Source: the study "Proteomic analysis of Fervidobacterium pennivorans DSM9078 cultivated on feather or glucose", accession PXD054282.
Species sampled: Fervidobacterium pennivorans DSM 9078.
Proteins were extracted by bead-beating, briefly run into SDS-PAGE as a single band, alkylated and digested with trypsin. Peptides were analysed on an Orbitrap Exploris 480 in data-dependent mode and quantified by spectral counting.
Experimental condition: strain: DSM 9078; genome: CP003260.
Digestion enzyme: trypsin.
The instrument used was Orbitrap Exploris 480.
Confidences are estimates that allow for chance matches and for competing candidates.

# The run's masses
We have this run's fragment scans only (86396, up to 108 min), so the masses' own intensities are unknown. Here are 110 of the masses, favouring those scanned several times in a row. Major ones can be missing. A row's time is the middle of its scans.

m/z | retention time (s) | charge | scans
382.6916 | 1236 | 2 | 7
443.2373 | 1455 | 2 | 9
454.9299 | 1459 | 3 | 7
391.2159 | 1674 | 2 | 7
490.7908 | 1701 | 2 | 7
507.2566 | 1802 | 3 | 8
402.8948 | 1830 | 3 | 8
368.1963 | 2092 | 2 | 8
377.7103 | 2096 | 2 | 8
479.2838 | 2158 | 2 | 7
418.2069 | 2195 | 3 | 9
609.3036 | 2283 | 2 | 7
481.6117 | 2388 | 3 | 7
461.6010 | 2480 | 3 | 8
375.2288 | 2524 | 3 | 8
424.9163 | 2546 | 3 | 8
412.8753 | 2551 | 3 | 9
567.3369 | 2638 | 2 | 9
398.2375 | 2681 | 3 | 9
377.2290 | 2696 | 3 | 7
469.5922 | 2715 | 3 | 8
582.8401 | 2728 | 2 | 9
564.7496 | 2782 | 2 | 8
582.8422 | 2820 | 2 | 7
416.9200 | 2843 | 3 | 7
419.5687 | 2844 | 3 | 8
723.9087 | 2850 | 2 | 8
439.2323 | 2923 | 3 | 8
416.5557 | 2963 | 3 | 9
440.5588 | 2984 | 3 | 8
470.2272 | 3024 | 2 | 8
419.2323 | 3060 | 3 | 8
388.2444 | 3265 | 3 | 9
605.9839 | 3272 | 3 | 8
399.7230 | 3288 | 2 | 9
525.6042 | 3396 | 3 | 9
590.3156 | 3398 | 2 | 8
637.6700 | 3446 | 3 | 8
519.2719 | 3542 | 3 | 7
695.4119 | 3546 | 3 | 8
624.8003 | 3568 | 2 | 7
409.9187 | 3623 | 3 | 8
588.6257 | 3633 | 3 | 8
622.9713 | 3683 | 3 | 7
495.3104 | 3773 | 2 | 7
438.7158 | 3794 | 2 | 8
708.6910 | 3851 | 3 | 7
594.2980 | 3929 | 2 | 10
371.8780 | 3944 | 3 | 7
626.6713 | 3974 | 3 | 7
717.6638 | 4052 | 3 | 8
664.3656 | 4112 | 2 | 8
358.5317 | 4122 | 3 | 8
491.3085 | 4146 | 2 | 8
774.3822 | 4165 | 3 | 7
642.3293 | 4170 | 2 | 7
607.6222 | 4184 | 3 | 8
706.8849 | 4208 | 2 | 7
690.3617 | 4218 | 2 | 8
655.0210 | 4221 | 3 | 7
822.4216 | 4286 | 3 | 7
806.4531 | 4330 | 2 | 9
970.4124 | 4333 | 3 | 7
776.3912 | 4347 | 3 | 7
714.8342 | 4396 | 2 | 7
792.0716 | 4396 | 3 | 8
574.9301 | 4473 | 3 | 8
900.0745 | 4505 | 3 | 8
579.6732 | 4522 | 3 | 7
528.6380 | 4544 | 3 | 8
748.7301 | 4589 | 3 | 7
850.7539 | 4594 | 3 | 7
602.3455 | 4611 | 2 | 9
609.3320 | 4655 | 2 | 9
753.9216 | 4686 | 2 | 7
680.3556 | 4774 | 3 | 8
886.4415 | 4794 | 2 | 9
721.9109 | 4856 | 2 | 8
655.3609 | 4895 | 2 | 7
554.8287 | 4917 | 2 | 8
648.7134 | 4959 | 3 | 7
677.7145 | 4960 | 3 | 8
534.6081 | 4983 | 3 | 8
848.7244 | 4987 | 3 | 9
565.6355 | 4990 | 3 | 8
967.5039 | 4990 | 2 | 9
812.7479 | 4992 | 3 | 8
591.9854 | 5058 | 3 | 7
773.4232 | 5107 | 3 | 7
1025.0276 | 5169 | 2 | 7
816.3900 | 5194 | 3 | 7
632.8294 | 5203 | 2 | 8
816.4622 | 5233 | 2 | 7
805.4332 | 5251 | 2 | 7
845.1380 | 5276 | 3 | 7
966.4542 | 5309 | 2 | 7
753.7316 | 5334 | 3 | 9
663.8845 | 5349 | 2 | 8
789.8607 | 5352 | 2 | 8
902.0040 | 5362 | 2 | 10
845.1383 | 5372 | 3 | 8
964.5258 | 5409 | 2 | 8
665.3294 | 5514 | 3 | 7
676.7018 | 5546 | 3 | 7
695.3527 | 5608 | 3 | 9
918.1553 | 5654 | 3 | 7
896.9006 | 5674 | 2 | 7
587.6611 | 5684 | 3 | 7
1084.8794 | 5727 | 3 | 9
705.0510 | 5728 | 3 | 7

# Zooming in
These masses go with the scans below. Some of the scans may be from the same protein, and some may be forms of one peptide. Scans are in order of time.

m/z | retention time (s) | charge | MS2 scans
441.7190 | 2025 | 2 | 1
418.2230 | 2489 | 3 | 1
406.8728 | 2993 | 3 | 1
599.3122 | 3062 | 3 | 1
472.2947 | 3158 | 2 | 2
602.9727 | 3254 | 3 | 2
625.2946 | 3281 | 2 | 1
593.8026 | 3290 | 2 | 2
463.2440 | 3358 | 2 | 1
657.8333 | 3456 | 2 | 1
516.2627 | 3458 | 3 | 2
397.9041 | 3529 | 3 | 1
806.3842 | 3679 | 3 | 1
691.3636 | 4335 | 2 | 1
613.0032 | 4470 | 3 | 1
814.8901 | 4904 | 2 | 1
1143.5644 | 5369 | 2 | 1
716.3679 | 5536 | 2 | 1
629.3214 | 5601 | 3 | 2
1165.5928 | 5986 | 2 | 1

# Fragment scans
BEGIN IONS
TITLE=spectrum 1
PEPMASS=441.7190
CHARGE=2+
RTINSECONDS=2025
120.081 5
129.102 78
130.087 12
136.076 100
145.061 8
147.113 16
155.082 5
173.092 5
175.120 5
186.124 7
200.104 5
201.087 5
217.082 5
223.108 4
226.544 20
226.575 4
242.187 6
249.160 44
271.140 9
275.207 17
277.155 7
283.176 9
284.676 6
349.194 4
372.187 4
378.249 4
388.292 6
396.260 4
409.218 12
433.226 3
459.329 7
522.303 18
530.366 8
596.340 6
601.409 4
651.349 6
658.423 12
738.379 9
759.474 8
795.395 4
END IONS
Candidates:
1. SGSELSFR, probable
Source protein: Uncharacterized protein (Ferpe_1171, H9UCM5)
Assignments: 120.081 [imm(F)] | 145.061 [b2] | 175.120 [y1] | 409.218 [y3] | 522.303 [y4] | 651.349 [y5] | 738.379 [y6] | 795.395 [y7]

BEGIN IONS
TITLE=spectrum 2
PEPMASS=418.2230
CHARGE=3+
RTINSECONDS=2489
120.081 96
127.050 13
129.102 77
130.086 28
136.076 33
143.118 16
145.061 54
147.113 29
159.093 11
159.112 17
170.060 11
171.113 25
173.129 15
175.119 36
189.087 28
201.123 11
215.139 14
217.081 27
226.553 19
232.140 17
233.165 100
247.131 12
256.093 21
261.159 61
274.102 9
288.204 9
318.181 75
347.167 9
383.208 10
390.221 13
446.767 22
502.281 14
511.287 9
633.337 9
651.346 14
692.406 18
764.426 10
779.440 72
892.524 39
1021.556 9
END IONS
Compared with scan 1, the neutral mass is about 370.22 Da heavier. Recurring here: scan 1's b2. Moved by the same mass: that scan's y3 to 779.440 (y6 here), y4 to 892.524 (y7 here).
Candidates:
1. SGSELSFRIEK, secure
Source protein: Uncharacterized protein (Ferpe_1171, H9UCM5)
Assignments: 120.081 [imm(F)] | 127.050 [b2-H2O] | 129.102 [y1-H2O] | 130.086 [y1-NH3] | 145.061 [b2] | 147.113 [y1] | 256.093 [internal-GSE-H2O] | 274.102 [internal-GSE] | 390.221 [y6++] | 446.767 [y7++] | 502.281 [y8-H2O++] | 511.287 [y8++] | 692.406 [y5] | 779.440 [y6] | 892.524 [y7]

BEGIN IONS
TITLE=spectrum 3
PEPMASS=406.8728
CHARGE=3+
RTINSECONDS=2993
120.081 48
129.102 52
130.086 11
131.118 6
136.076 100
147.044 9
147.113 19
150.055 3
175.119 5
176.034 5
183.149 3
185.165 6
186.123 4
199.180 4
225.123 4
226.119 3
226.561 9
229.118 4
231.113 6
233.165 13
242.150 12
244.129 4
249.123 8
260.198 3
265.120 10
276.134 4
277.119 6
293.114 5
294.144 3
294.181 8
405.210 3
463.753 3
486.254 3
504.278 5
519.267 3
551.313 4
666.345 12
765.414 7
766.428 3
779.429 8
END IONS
Candidates:
1. YEFIDKEFK, secure
Source protein: Uncharacterized protein (Ferpe_1171, H9UCM5)
Assignments: 120.081 [imm(F)] | 129.102 [y1-H2O] | 130.086 [y1-NH3] | 136.076 [imm(Y)] | 147.113 [y1] | 229.118 [internal-ID] | 244.129 [internal-DK] | 249.123 [internal-EF-CO] | 265.120 [a2] | 277.119 [internal-EF] | 293.114 [b2] | 294.181 [y2] | 405.210 [y3-H2O] | 463.753 [y7++] | 486.254 [internal-IDKE] | 504.278 [internal-FIDK] | 519.267 [y8-H2O++] | 551.313 [y4] | 666.345 [y5] | 779.429 [y6]

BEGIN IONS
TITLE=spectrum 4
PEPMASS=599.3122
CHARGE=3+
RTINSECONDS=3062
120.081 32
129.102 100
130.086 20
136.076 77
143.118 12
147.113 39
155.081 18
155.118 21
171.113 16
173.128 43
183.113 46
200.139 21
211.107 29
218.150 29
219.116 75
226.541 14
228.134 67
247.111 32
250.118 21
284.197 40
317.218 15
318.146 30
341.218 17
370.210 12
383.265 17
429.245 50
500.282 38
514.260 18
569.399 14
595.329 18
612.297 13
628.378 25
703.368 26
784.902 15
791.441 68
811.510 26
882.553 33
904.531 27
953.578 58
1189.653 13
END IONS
Candidates:
1. LNYSEGDLIYKAPNAK, secure
Source protein: Uncharacterized protein (Ferpe_1171, H9UCM5)
Assignments: 129.102 [y1-H2O] | 130.086 [y1-NH3] | 136.076 [imm(Y)] | 147.113 [y1] | 200.139 [a2] | 211.107 [b2-NH3] | 218.150 [y2] | 228.134 [b2] | 429.245 [y4] | 500.282 [y5] | 595.329 [y11++] | 628.378 [y6] | 703.368 [y13++] | 784.902 [y14++] | 791.441 [y7] | 904.531 [y8] | 1189.653 [y11]

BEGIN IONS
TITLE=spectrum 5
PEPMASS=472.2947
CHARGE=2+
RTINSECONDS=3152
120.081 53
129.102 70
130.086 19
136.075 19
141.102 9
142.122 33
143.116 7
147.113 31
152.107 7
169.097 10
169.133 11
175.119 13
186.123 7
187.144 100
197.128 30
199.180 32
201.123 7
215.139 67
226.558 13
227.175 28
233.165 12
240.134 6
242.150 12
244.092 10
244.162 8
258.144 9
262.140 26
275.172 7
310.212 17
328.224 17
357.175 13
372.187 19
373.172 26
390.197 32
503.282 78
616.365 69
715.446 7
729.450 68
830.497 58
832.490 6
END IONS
Candidates:
1. ITIILQDK, secure
Source protein: Uncharacterized protein (Ferpe_1171, H9UCM5)
Assignments: 129.102 [y1-H2O] | 130.086 [y1-NH3] | 147.113 [y1] | 187.144 [a2] | 197.128 [b2-H2O] | 199.180 [internal-II-CO] | 215.139 [b2] | 227.175 [internal-II] | 242.150 [internal-LQ] | 244.092 [internal-QD] | 262.140 [y2] | 310.212 [b3-H2O] | 328.224 [b3] | 357.175 [internal-LQD] | 372.187 [y3-H2O] | 373.172 [y3-NH3] | 390.197 [y3] | 503.282 [y4] | 616.365 [y5] | 729.450 [y6] | 830.497 [y7]

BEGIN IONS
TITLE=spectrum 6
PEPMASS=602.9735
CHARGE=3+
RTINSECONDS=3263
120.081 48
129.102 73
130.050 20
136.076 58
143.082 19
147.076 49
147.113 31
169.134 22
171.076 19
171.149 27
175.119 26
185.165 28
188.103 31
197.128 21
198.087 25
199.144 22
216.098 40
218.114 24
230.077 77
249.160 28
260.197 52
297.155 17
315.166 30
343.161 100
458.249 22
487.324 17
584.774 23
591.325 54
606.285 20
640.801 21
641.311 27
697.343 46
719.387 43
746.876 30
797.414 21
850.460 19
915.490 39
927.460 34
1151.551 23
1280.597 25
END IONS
Candidates:
1. NTVVLEDDAMKGPYVR, secure
Source protein: Uncharacterized protein (Ferpe_1171, H9UCM5)
Assignments: 136.076 [imm(Y)] | 175.119 [y1] | 188.103 [a2] | 198.087 [b2-H2O] | 216.098 [b2] | 297.155 [b3-H2O] | 315.166 [b3] | 591.325 [y5] | 640.801 [y11++] | 697.343 [y12++] | 746.876 [y13++] | 850.460 [y7] | 1151.551 [y10] | 1280.597 [y11]

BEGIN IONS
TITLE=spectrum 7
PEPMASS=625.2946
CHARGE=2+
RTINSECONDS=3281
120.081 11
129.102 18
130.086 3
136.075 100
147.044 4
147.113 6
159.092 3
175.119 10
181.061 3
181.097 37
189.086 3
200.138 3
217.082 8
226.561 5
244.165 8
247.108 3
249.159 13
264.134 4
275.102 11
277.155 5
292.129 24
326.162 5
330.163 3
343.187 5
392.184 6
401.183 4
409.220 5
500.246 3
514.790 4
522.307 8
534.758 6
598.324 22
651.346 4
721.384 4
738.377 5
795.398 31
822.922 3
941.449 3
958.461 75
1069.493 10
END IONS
Candidates:
1. YQYGSEISFR, secure
Source protein: a variant or close relative of Uncharacterized protein (Ferpe_1171, H9UCM5)
Assignments: 120.081 [imm(F)] | 136.075 [imm(Y)] | 175.119 [y1] | 189.086 [internal-SE-CO] | 217.082 [internal-SE] | 264.134 [a2] | 275.102 [b2-NH3] | 292.129 [b2] | 330.163 [internal-SEI] | 409.220 [y3] | 522.307 [y4] | 534.758 [y9-H2O++] | 651.346 [y5] | 738.377 [y6] | 795.398 [y7] | 958.461 [y8] | 1069.493 [y9-NH3]

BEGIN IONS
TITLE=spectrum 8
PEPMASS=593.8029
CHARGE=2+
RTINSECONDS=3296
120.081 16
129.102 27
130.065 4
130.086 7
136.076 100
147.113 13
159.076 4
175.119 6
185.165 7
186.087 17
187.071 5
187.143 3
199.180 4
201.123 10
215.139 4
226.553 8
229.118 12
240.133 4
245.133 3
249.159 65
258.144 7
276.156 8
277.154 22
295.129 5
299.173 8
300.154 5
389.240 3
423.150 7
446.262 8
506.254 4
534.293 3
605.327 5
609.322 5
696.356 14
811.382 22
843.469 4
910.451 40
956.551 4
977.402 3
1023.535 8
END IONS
Candidates:
1. YLVDSYGIEK, secure
Source protein: Uncharacterized protein (Ferpe_1171, H9UCM5)
Assignments: 129.102 [y1-H2O] | 130.086 [y1-NH3] | 136.076 [imm(Y)] | 147.113 [y1] | 249.159 [a2] | 258.144 [y2-H2O] | 276.156 [y2] | 277.154 [b2] | 300.154 [internal-GIE] | 389.240 [y3] | 423.150 [internal-DSYG] | 446.262 [y4] | 609.322 [y5] | 696.356 [y6] | 811.382 [y7] | 910.451 [y8] | 1023.535 [y9]

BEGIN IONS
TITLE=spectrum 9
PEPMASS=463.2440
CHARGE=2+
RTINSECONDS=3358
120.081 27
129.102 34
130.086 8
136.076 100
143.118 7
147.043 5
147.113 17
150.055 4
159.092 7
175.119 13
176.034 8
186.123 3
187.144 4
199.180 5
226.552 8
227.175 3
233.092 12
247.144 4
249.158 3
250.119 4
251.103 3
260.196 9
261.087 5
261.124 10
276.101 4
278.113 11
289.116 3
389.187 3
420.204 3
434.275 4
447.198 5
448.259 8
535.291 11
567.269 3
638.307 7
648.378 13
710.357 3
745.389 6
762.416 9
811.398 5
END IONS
Candidates:
1. YNLSGMLK, secure
Source protein: Uncharacterized protein (Ferpe_1171, H9UCM5)
Assignments: 129.102 [y1-H2O] | 130.086 [y1-NH3] | 136.076 [imm(Y)] | 147.113 [y1] | 250.119 [a2] | 260.196 [y2] | 261.087 [b2-NH3] | 276.101 [internal-SGM] | 278.113 [b2] | 389.187 [internal-LSGM] | 448.259 [y4] | 535.291 [y5] | 648.378 [y6] | 745.389 [y7-NH3] | 762.416 [y7]

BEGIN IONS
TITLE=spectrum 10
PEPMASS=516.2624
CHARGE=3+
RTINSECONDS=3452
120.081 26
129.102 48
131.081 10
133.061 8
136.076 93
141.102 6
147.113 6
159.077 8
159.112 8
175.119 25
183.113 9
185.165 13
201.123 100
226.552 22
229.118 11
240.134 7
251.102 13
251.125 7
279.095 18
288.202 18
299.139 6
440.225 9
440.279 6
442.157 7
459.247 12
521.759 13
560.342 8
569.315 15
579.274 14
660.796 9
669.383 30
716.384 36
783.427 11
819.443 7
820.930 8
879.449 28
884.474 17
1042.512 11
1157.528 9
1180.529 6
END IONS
Candidates:
1. GTVSNGFTNPLFHR, probable
Source protein: Uncharacterized protein (Ferpe_1171, H9UCM5)
Assignments: 120.081 [imm(F)] | 131.081 [a2] | 159.077 [b2] | 175.119 [y1] | 240.134 [b3-H2O] | 459.247 [y3] | 669.383 [y5] | 783.427 [y6] | 884.474 [y7]

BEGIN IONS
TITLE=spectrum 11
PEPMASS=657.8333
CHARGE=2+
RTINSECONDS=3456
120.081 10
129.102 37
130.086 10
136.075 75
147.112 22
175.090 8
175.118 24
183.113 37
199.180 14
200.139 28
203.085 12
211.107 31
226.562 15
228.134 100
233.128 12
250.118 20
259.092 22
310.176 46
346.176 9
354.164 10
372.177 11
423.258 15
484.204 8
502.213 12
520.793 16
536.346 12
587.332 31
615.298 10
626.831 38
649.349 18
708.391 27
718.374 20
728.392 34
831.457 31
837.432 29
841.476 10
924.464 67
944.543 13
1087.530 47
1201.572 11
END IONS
Compared with scan 4, this peptide measures about 481.26 Da lighter. Shared peaks include that scan's b2 and y1. Shifted by that mass: that scan's y7 to 310.176 (y2 here), y8 to 423.258 (y3 here), y11 to 708.391 (y6 here).
Candidates:
1. LNYSEGDLIYK, secure
Source protein: Uncharacterized protein (Ferpe_1171, H9UCM5)
Assignments: 129.102 [y1-H2O] | 130.086 [y1-NH3] | 136.075 [imm(Y)] | 147.112 [y1] | 200.139 [a2] | 211.107 [b2-NH3] | 228.134 [b2] | 310.176 [y2] | 423.258 [y3] | 536.346 [y4] | 708.391 [y6] | 837.432 [y7] | 924.464 [y8] | 1087.530 [y9] | 1201.572 [y10]
Probable second peptide in the scan: EELLIEQSNLK (2+), giving 259.092 [b2] | 372.177 [b3] | 718.374 [y6] | 831.457 [y7] | 944.543 [y8]

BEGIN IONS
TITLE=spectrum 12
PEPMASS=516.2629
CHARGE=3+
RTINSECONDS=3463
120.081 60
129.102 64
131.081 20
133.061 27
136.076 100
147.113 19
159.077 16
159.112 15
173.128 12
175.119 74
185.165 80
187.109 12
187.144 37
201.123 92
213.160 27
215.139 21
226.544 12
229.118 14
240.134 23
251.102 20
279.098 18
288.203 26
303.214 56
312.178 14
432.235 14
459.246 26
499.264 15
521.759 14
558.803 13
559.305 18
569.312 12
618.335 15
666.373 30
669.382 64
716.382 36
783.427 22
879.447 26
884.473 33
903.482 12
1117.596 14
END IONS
Same precursor as scan 10 and at about the same time. The peaks in common include scan 10's b2, y1, y3, y5, y6 and y7.
Candidates:
1. GTVSNGFTNPLFHR, secure
Source protein: Uncharacterized protein (Ferpe_1171, H9UCM5)
Assignments: 120.081 [imm(F)] | 131.081 [a2] | 159.077 [b2] | 175.119 [y1] | 240.134 [b3-H2O] | 312.178 [y2] | 459.246 [y3] | 669.382 [y5] | 783.427 [y6] | 884.473 [y7]

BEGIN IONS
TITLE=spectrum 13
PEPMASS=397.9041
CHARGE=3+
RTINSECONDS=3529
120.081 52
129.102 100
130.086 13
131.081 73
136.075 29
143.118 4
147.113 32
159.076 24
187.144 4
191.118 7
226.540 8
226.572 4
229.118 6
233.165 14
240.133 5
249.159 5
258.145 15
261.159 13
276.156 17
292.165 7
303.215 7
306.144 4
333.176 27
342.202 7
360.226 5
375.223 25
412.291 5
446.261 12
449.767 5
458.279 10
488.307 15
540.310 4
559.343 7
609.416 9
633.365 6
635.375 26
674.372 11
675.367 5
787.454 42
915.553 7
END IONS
Candidates:
1. IYKLDLLGEK, secure
Source protein: Uncharacterized protein (Ferpe_1171, H9UCM5)
Assignments: 129.102 [y1-H2O] | 130.086 [y1-NH3] | 136.075 [imm(Y)] | 147.113 [y1] | 249.159 [a2] | 258.145 [y2-H2O] | 276.156 [y2] | 333.176 [y3] | 342.202 [internal-LDL] | 446.261 [y4] | 458.279 [y8++] | 559.343 [y5] | 633.365 [b5] | 674.372 [y6] | 787.454 [y7] | 915.553 [y8]

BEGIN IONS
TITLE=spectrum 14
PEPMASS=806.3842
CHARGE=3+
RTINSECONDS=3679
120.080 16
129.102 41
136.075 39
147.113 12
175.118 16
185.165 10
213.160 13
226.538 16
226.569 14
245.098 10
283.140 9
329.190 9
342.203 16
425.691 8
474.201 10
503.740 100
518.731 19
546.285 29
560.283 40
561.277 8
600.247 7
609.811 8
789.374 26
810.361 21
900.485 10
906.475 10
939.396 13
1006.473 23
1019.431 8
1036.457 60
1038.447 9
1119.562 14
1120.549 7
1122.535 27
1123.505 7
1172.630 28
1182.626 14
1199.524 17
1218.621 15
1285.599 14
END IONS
Candidates:
1. GVLHFEHADIVYPEGYEENAK, probable
Source protein: Uncharacterized protein (Ferpe_1171, H9UCM5)
Assignments: 120.080 [imm(F)] | 129.102 [a2] | 136.075 [imm(Y)] | 147.113 [y1] | 185.165 [internal-VL-CO] | 213.160 [internal-VL] | 503.740 [b9++] | 518.731 [y9++] | 560.283 [b10++] | 609.811 [b11++] | 810.361 [y7] | 939.396 [y8] | 1006.473 [b9] | 1019.431 [y9-NH3] | 1036.457 [y9] | 1119.562 [b10] | 1199.524 [y10] | 1218.621 [b11]

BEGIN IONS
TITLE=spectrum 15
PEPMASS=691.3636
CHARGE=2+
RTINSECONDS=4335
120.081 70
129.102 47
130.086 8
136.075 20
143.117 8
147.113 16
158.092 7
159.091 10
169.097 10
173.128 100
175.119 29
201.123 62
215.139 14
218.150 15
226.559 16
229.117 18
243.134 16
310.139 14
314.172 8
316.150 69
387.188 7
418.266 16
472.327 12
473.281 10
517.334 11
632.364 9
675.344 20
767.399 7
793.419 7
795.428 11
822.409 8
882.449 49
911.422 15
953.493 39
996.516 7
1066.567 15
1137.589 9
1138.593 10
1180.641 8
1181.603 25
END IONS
Candidates:
1. SLDLASYDVSIAK, secure
Source protein: Uncharacterized protein (Ferpe_1171, H9UCM5)
Assignments: 129.102 [y1-H2O] | 130.086 [y1-NH3] | 136.075 [imm(Y)] | 147.113 [y1] | 173.128 [a2] | 201.123 [b2] | 218.150 [y2] | 229.117 [internal-LD] | 316.150 [b3] | 387.188 [internal-DLAS] | 418.266 [y4] | 517.334 [y5] | 632.364 [y6] | 795.428 [y7] | 882.449 [y8] | 953.493 [y9] | 1181.603 [y11]

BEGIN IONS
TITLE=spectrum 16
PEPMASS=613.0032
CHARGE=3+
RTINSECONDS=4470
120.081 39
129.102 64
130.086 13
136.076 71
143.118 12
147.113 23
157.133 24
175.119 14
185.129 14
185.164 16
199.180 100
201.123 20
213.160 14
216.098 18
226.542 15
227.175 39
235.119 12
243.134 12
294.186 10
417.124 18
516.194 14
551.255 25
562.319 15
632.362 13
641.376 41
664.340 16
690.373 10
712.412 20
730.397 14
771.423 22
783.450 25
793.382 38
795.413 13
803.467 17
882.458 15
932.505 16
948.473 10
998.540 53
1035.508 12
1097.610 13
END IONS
Relative to scan 15, this peptide measures about 455.28 Da heavier. Recurring here: scan 15's y1, y6 and y8. Moved by the same mass: scan 15's b3 to 771.423 (b7 here).
Candidates:
1. IKVDSLDLASYDVSIAK, probable
Source protein: Uncharacterized protein (Ferpe_1171, H9UCM5)
Assignments: 129.102 [y1-H2O] | 130.086 [y1-NH3] | 136.076 [imm(Y)] | 147.113 [y1] | 201.123 [y2-NH3] | 632.362 [y6] | 771.423 [b7] | 882.458 [y8]

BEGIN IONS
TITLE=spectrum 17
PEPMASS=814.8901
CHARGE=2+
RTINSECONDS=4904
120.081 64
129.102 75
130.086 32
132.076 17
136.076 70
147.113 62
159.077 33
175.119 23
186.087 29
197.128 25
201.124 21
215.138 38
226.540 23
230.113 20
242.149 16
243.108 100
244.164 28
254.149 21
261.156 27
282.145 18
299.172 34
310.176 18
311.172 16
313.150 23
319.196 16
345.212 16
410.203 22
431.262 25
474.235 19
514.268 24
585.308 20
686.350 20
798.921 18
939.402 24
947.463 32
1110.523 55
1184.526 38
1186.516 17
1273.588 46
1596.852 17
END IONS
Candidates:
1. GGQLYYNFTAGFYK, secure
Source protein: Uncharacterized protein (Ferpe_1171, H9UCM5)
Assignments: 120.081 [imm(F)] | 129.102 [y1-H2O] | 130.086 [y1-NH3] | 136.076 [imm(Y)] | 147.113 [y1] | 186.087 [internal-GQ] | 230.113 [internal-TAG] | 242.149 [internal-QL] | 243.108 [b3] | 299.172 [internal-GQL] | 310.176 [y2] | 474.235 [y8++] | 514.268 [y4] | 585.308 [y5] | 686.350 [y6] | 947.463 [y8] | 1110.523 [y9] | 1273.588 [y10]

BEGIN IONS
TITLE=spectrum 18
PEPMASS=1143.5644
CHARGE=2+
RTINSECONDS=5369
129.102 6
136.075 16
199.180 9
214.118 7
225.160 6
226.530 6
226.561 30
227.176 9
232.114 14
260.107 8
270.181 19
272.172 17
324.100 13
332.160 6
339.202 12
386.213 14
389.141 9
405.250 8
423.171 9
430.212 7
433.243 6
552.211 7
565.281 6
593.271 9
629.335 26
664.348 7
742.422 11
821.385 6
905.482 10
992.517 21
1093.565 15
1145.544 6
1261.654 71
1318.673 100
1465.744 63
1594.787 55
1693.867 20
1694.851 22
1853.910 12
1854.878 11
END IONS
Candidates:
1. LGVYC[Carbamidomethyl]VEFGPATSYIGSVNPR, secure
Source protein: Uncharacterized protein (Ferpe_1171, H9UCM5)
Assignments: 136.075 [imm(Y)] | 214.118 [internal-VN] | 260.107 [internal-C[Carbamidomethyl]V] | 270.181 [b3] | 272.172 [y2] | 324.100 [internal-YC[Carbamidomethyl]] | 386.213 [y3] | 405.250 [a4] | 423.171 [internal-VYC[Carbamidomethyl]] | 433.243 [b4] | 552.211 [internal-YC[Carbamidomethyl]VE] | 565.281 [a5] | 593.271 [b5] | 629.335 [y6] | 742.422 [y7] | 821.385 [b7] | 905.482 [y8] | 992.517 [y9] | 1093.565 [y10] | 1261.654 [y12] | 1318.673 [y13] | 1465.744 [y14] | 1594.787 [y15] | 1693.867 [y16]

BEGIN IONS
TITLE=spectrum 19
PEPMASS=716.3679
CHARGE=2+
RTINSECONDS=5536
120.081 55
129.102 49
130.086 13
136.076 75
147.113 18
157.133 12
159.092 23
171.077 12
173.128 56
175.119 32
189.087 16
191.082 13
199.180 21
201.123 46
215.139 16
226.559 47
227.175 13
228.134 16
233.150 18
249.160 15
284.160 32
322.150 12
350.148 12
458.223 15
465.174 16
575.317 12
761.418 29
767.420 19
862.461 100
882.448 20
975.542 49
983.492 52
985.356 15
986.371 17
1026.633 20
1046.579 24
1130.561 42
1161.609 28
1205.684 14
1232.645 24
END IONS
Candidates:
1. STLFTDNAFLFR, secure
Source protein: a variant or close relative of Uncharacterized protein (Ferpe_1171, H9UCM5)
Assignments: 120.081 [imm(F)] | 171.077 [b2-H2O] | 175.119 [y1] | 189.087 [b2] | 284.160 [b3-H2O] | 767.420 [y6] | 882.448 [y7] | 983.492 [y8] | 1130.561 [y9]

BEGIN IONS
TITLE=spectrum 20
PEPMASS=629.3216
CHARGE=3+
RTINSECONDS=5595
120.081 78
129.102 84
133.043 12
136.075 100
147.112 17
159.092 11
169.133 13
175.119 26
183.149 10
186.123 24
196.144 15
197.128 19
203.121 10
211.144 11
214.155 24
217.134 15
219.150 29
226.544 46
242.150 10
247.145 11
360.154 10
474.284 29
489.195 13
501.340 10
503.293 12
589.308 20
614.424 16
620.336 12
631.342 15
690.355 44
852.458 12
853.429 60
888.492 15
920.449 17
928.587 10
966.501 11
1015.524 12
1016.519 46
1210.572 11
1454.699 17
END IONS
Candidates:
1. VFGKPFDELYTDWIR, secure
Source protein: Uncharacterized protein (Ferpe_1171, H9UCM5)
Assignments: 120.081 [imm(F)] | 136.075 [imm(Y)] | 159.092 [imm(W)] | 175.119 [y1] | 186.123 [internal-GK] | 219.150 [a2] | 247.145 [b2] | 360.154 [internal-PFD] | 474.284 [y3] | 489.195 [internal-PFDE] | 589.308 [y4] | 690.355 [y5] | 853.429 [y6] | 920.449 [b8] | 966.501 [y7] | 1015.524 [b9-H2O] | 1016.519 [b9-NH3] | 1210.572 [y9] | 1454.699 [y11]

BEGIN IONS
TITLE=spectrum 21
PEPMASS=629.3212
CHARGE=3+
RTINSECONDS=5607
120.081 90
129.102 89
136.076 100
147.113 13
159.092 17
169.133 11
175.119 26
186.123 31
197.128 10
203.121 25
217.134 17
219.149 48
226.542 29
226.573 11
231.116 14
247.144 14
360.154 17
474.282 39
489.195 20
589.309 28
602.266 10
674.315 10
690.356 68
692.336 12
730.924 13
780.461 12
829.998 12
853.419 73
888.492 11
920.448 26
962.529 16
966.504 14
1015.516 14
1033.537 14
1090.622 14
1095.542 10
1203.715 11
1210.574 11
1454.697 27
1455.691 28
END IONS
The same precursor as scan 20 and at about the same time. Shared peaks include that scan's y1, y3, y4, y5, y6, y7, y9 and y11.
Candidates:
1. VFGKPFDELYTDWIR, secure
Source protein: Uncharacterized protein (Ferpe_1171, H9UCM5)
Assignments: 120.081 [imm(F)] | 136.076 [imm(Y)] | 159.092 [imm(W)] | 175.119 [y1] | 186.123 [internal-GK] | 219.149 [a2] | 247.144 [b2] | 360.154 [internal-PFD] | 474.282 [y3] | 489.195 [internal-PFDE] | 589.309 [y4] | 690.356 [y5] | 853.419 [y6] | 920.448 [b8] | 966.504 [y7] | 1015.516 [b9-H2O] | 1033.537 [b9] | 1095.542 [y8] | 1210.574 [y9] | 1454.697 [y11] | 1455.691 [y11 isotope]

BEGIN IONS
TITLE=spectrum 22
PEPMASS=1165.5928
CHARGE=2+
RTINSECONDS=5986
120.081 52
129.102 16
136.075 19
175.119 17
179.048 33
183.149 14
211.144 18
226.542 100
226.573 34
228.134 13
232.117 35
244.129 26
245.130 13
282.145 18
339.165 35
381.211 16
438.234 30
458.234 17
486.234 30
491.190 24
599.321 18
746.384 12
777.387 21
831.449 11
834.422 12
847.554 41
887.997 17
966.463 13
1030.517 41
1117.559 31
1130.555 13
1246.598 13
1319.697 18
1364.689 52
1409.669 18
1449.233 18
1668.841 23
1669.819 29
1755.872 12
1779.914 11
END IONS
Candidates:
1. IGGFSLSPITDLYGYFTFGFK, probable
Source protein: Uncharacterized protein (Ferpe_1171, H9UCM5)
Assignments: 120.081 [imm(F)] | 129.102 [y1-H2O] | 136.075 [imm(Y)] | 228.134 [b3] | 599.321 [y5] | 746.384 [y6] | 777.387 [y13-H2O++] | 966.463 [y8] | 1364.689 [b13] | 1668.841 [y14] | 1755.872 [y15]

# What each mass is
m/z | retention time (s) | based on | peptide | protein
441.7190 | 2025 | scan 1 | SGSELSFR | Uncharacterized protein (H9UCM5)
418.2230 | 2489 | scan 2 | SGSELSFRIEK | Uncharacterized protein (H9UCM5)
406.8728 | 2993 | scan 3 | YEFIDKEFK | Uncharacterized protein (H9UCM5)
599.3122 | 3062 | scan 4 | LNYSEGDLIYKAPNAK | Uncharacterized protein (H9UCM5)
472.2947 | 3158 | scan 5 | ITIILQDK | Uncharacterized protein (H9UCM5)
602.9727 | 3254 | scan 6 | NTVVLEDDAMKGPYVR | Uncharacterized protein (H9UCM5)
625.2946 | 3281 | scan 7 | YQYGSEISFR | a variant or close relative of Uncharacterized protein (H9UCM5)
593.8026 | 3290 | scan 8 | YLVDSYGIEK | Uncharacterized protein (H9UCM5)
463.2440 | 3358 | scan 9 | YNLSGMLK | Uncharacterized protein (H9UCM5)
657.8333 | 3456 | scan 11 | LNYSEGDLIYK | Uncharacterized protein (H9UCM5)
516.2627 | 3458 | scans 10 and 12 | GTVSNGFTNPLFHR | Uncharacterized protein (H9UCM5)
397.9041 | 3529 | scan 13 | IYKLDLLGEK | Uncharacterized protein (H9UCM5)
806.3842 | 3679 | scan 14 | GVLHFEHADIVYPEGYEENAK | Uncharacterized protein (H9UCM5)
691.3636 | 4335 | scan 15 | SLDLASYDVSIAK | Uncharacterized protein (H9UCM5)
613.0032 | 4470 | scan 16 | IKVDSLDLASYDVSIAK | Uncharacterized protein (H9UCM5)
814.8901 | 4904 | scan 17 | GGQLYYNFTAGFYK | Uncharacterized protein (H9UCM5)
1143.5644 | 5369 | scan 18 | LGVYC[Carbamidomethyl]VEFGPATSYIGSVNPR | Uncharacterized protein (H9UCM5)
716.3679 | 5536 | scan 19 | STLFTDNAFLFR | a variant or close relative of Uncharacterized protein (H9UCM5)
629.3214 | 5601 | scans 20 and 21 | VFGKPFDELYTDWIR | Uncharacterized protein (H9UCM5)
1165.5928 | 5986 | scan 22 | IGGFSLSPITDLYGYFTFGFK | Uncharacterized protein (H9UCM5)

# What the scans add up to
- Scans 1, 2, 3, 4, 5, 6, 7, 8, 9, 10, 11, 12, 13, 14, 15, 16, 17, 18, 19, 20, 21 and 22: 20 peptides of Uncharacterized protein (Ferpe_1171, H9UCM5) or of its close relatives.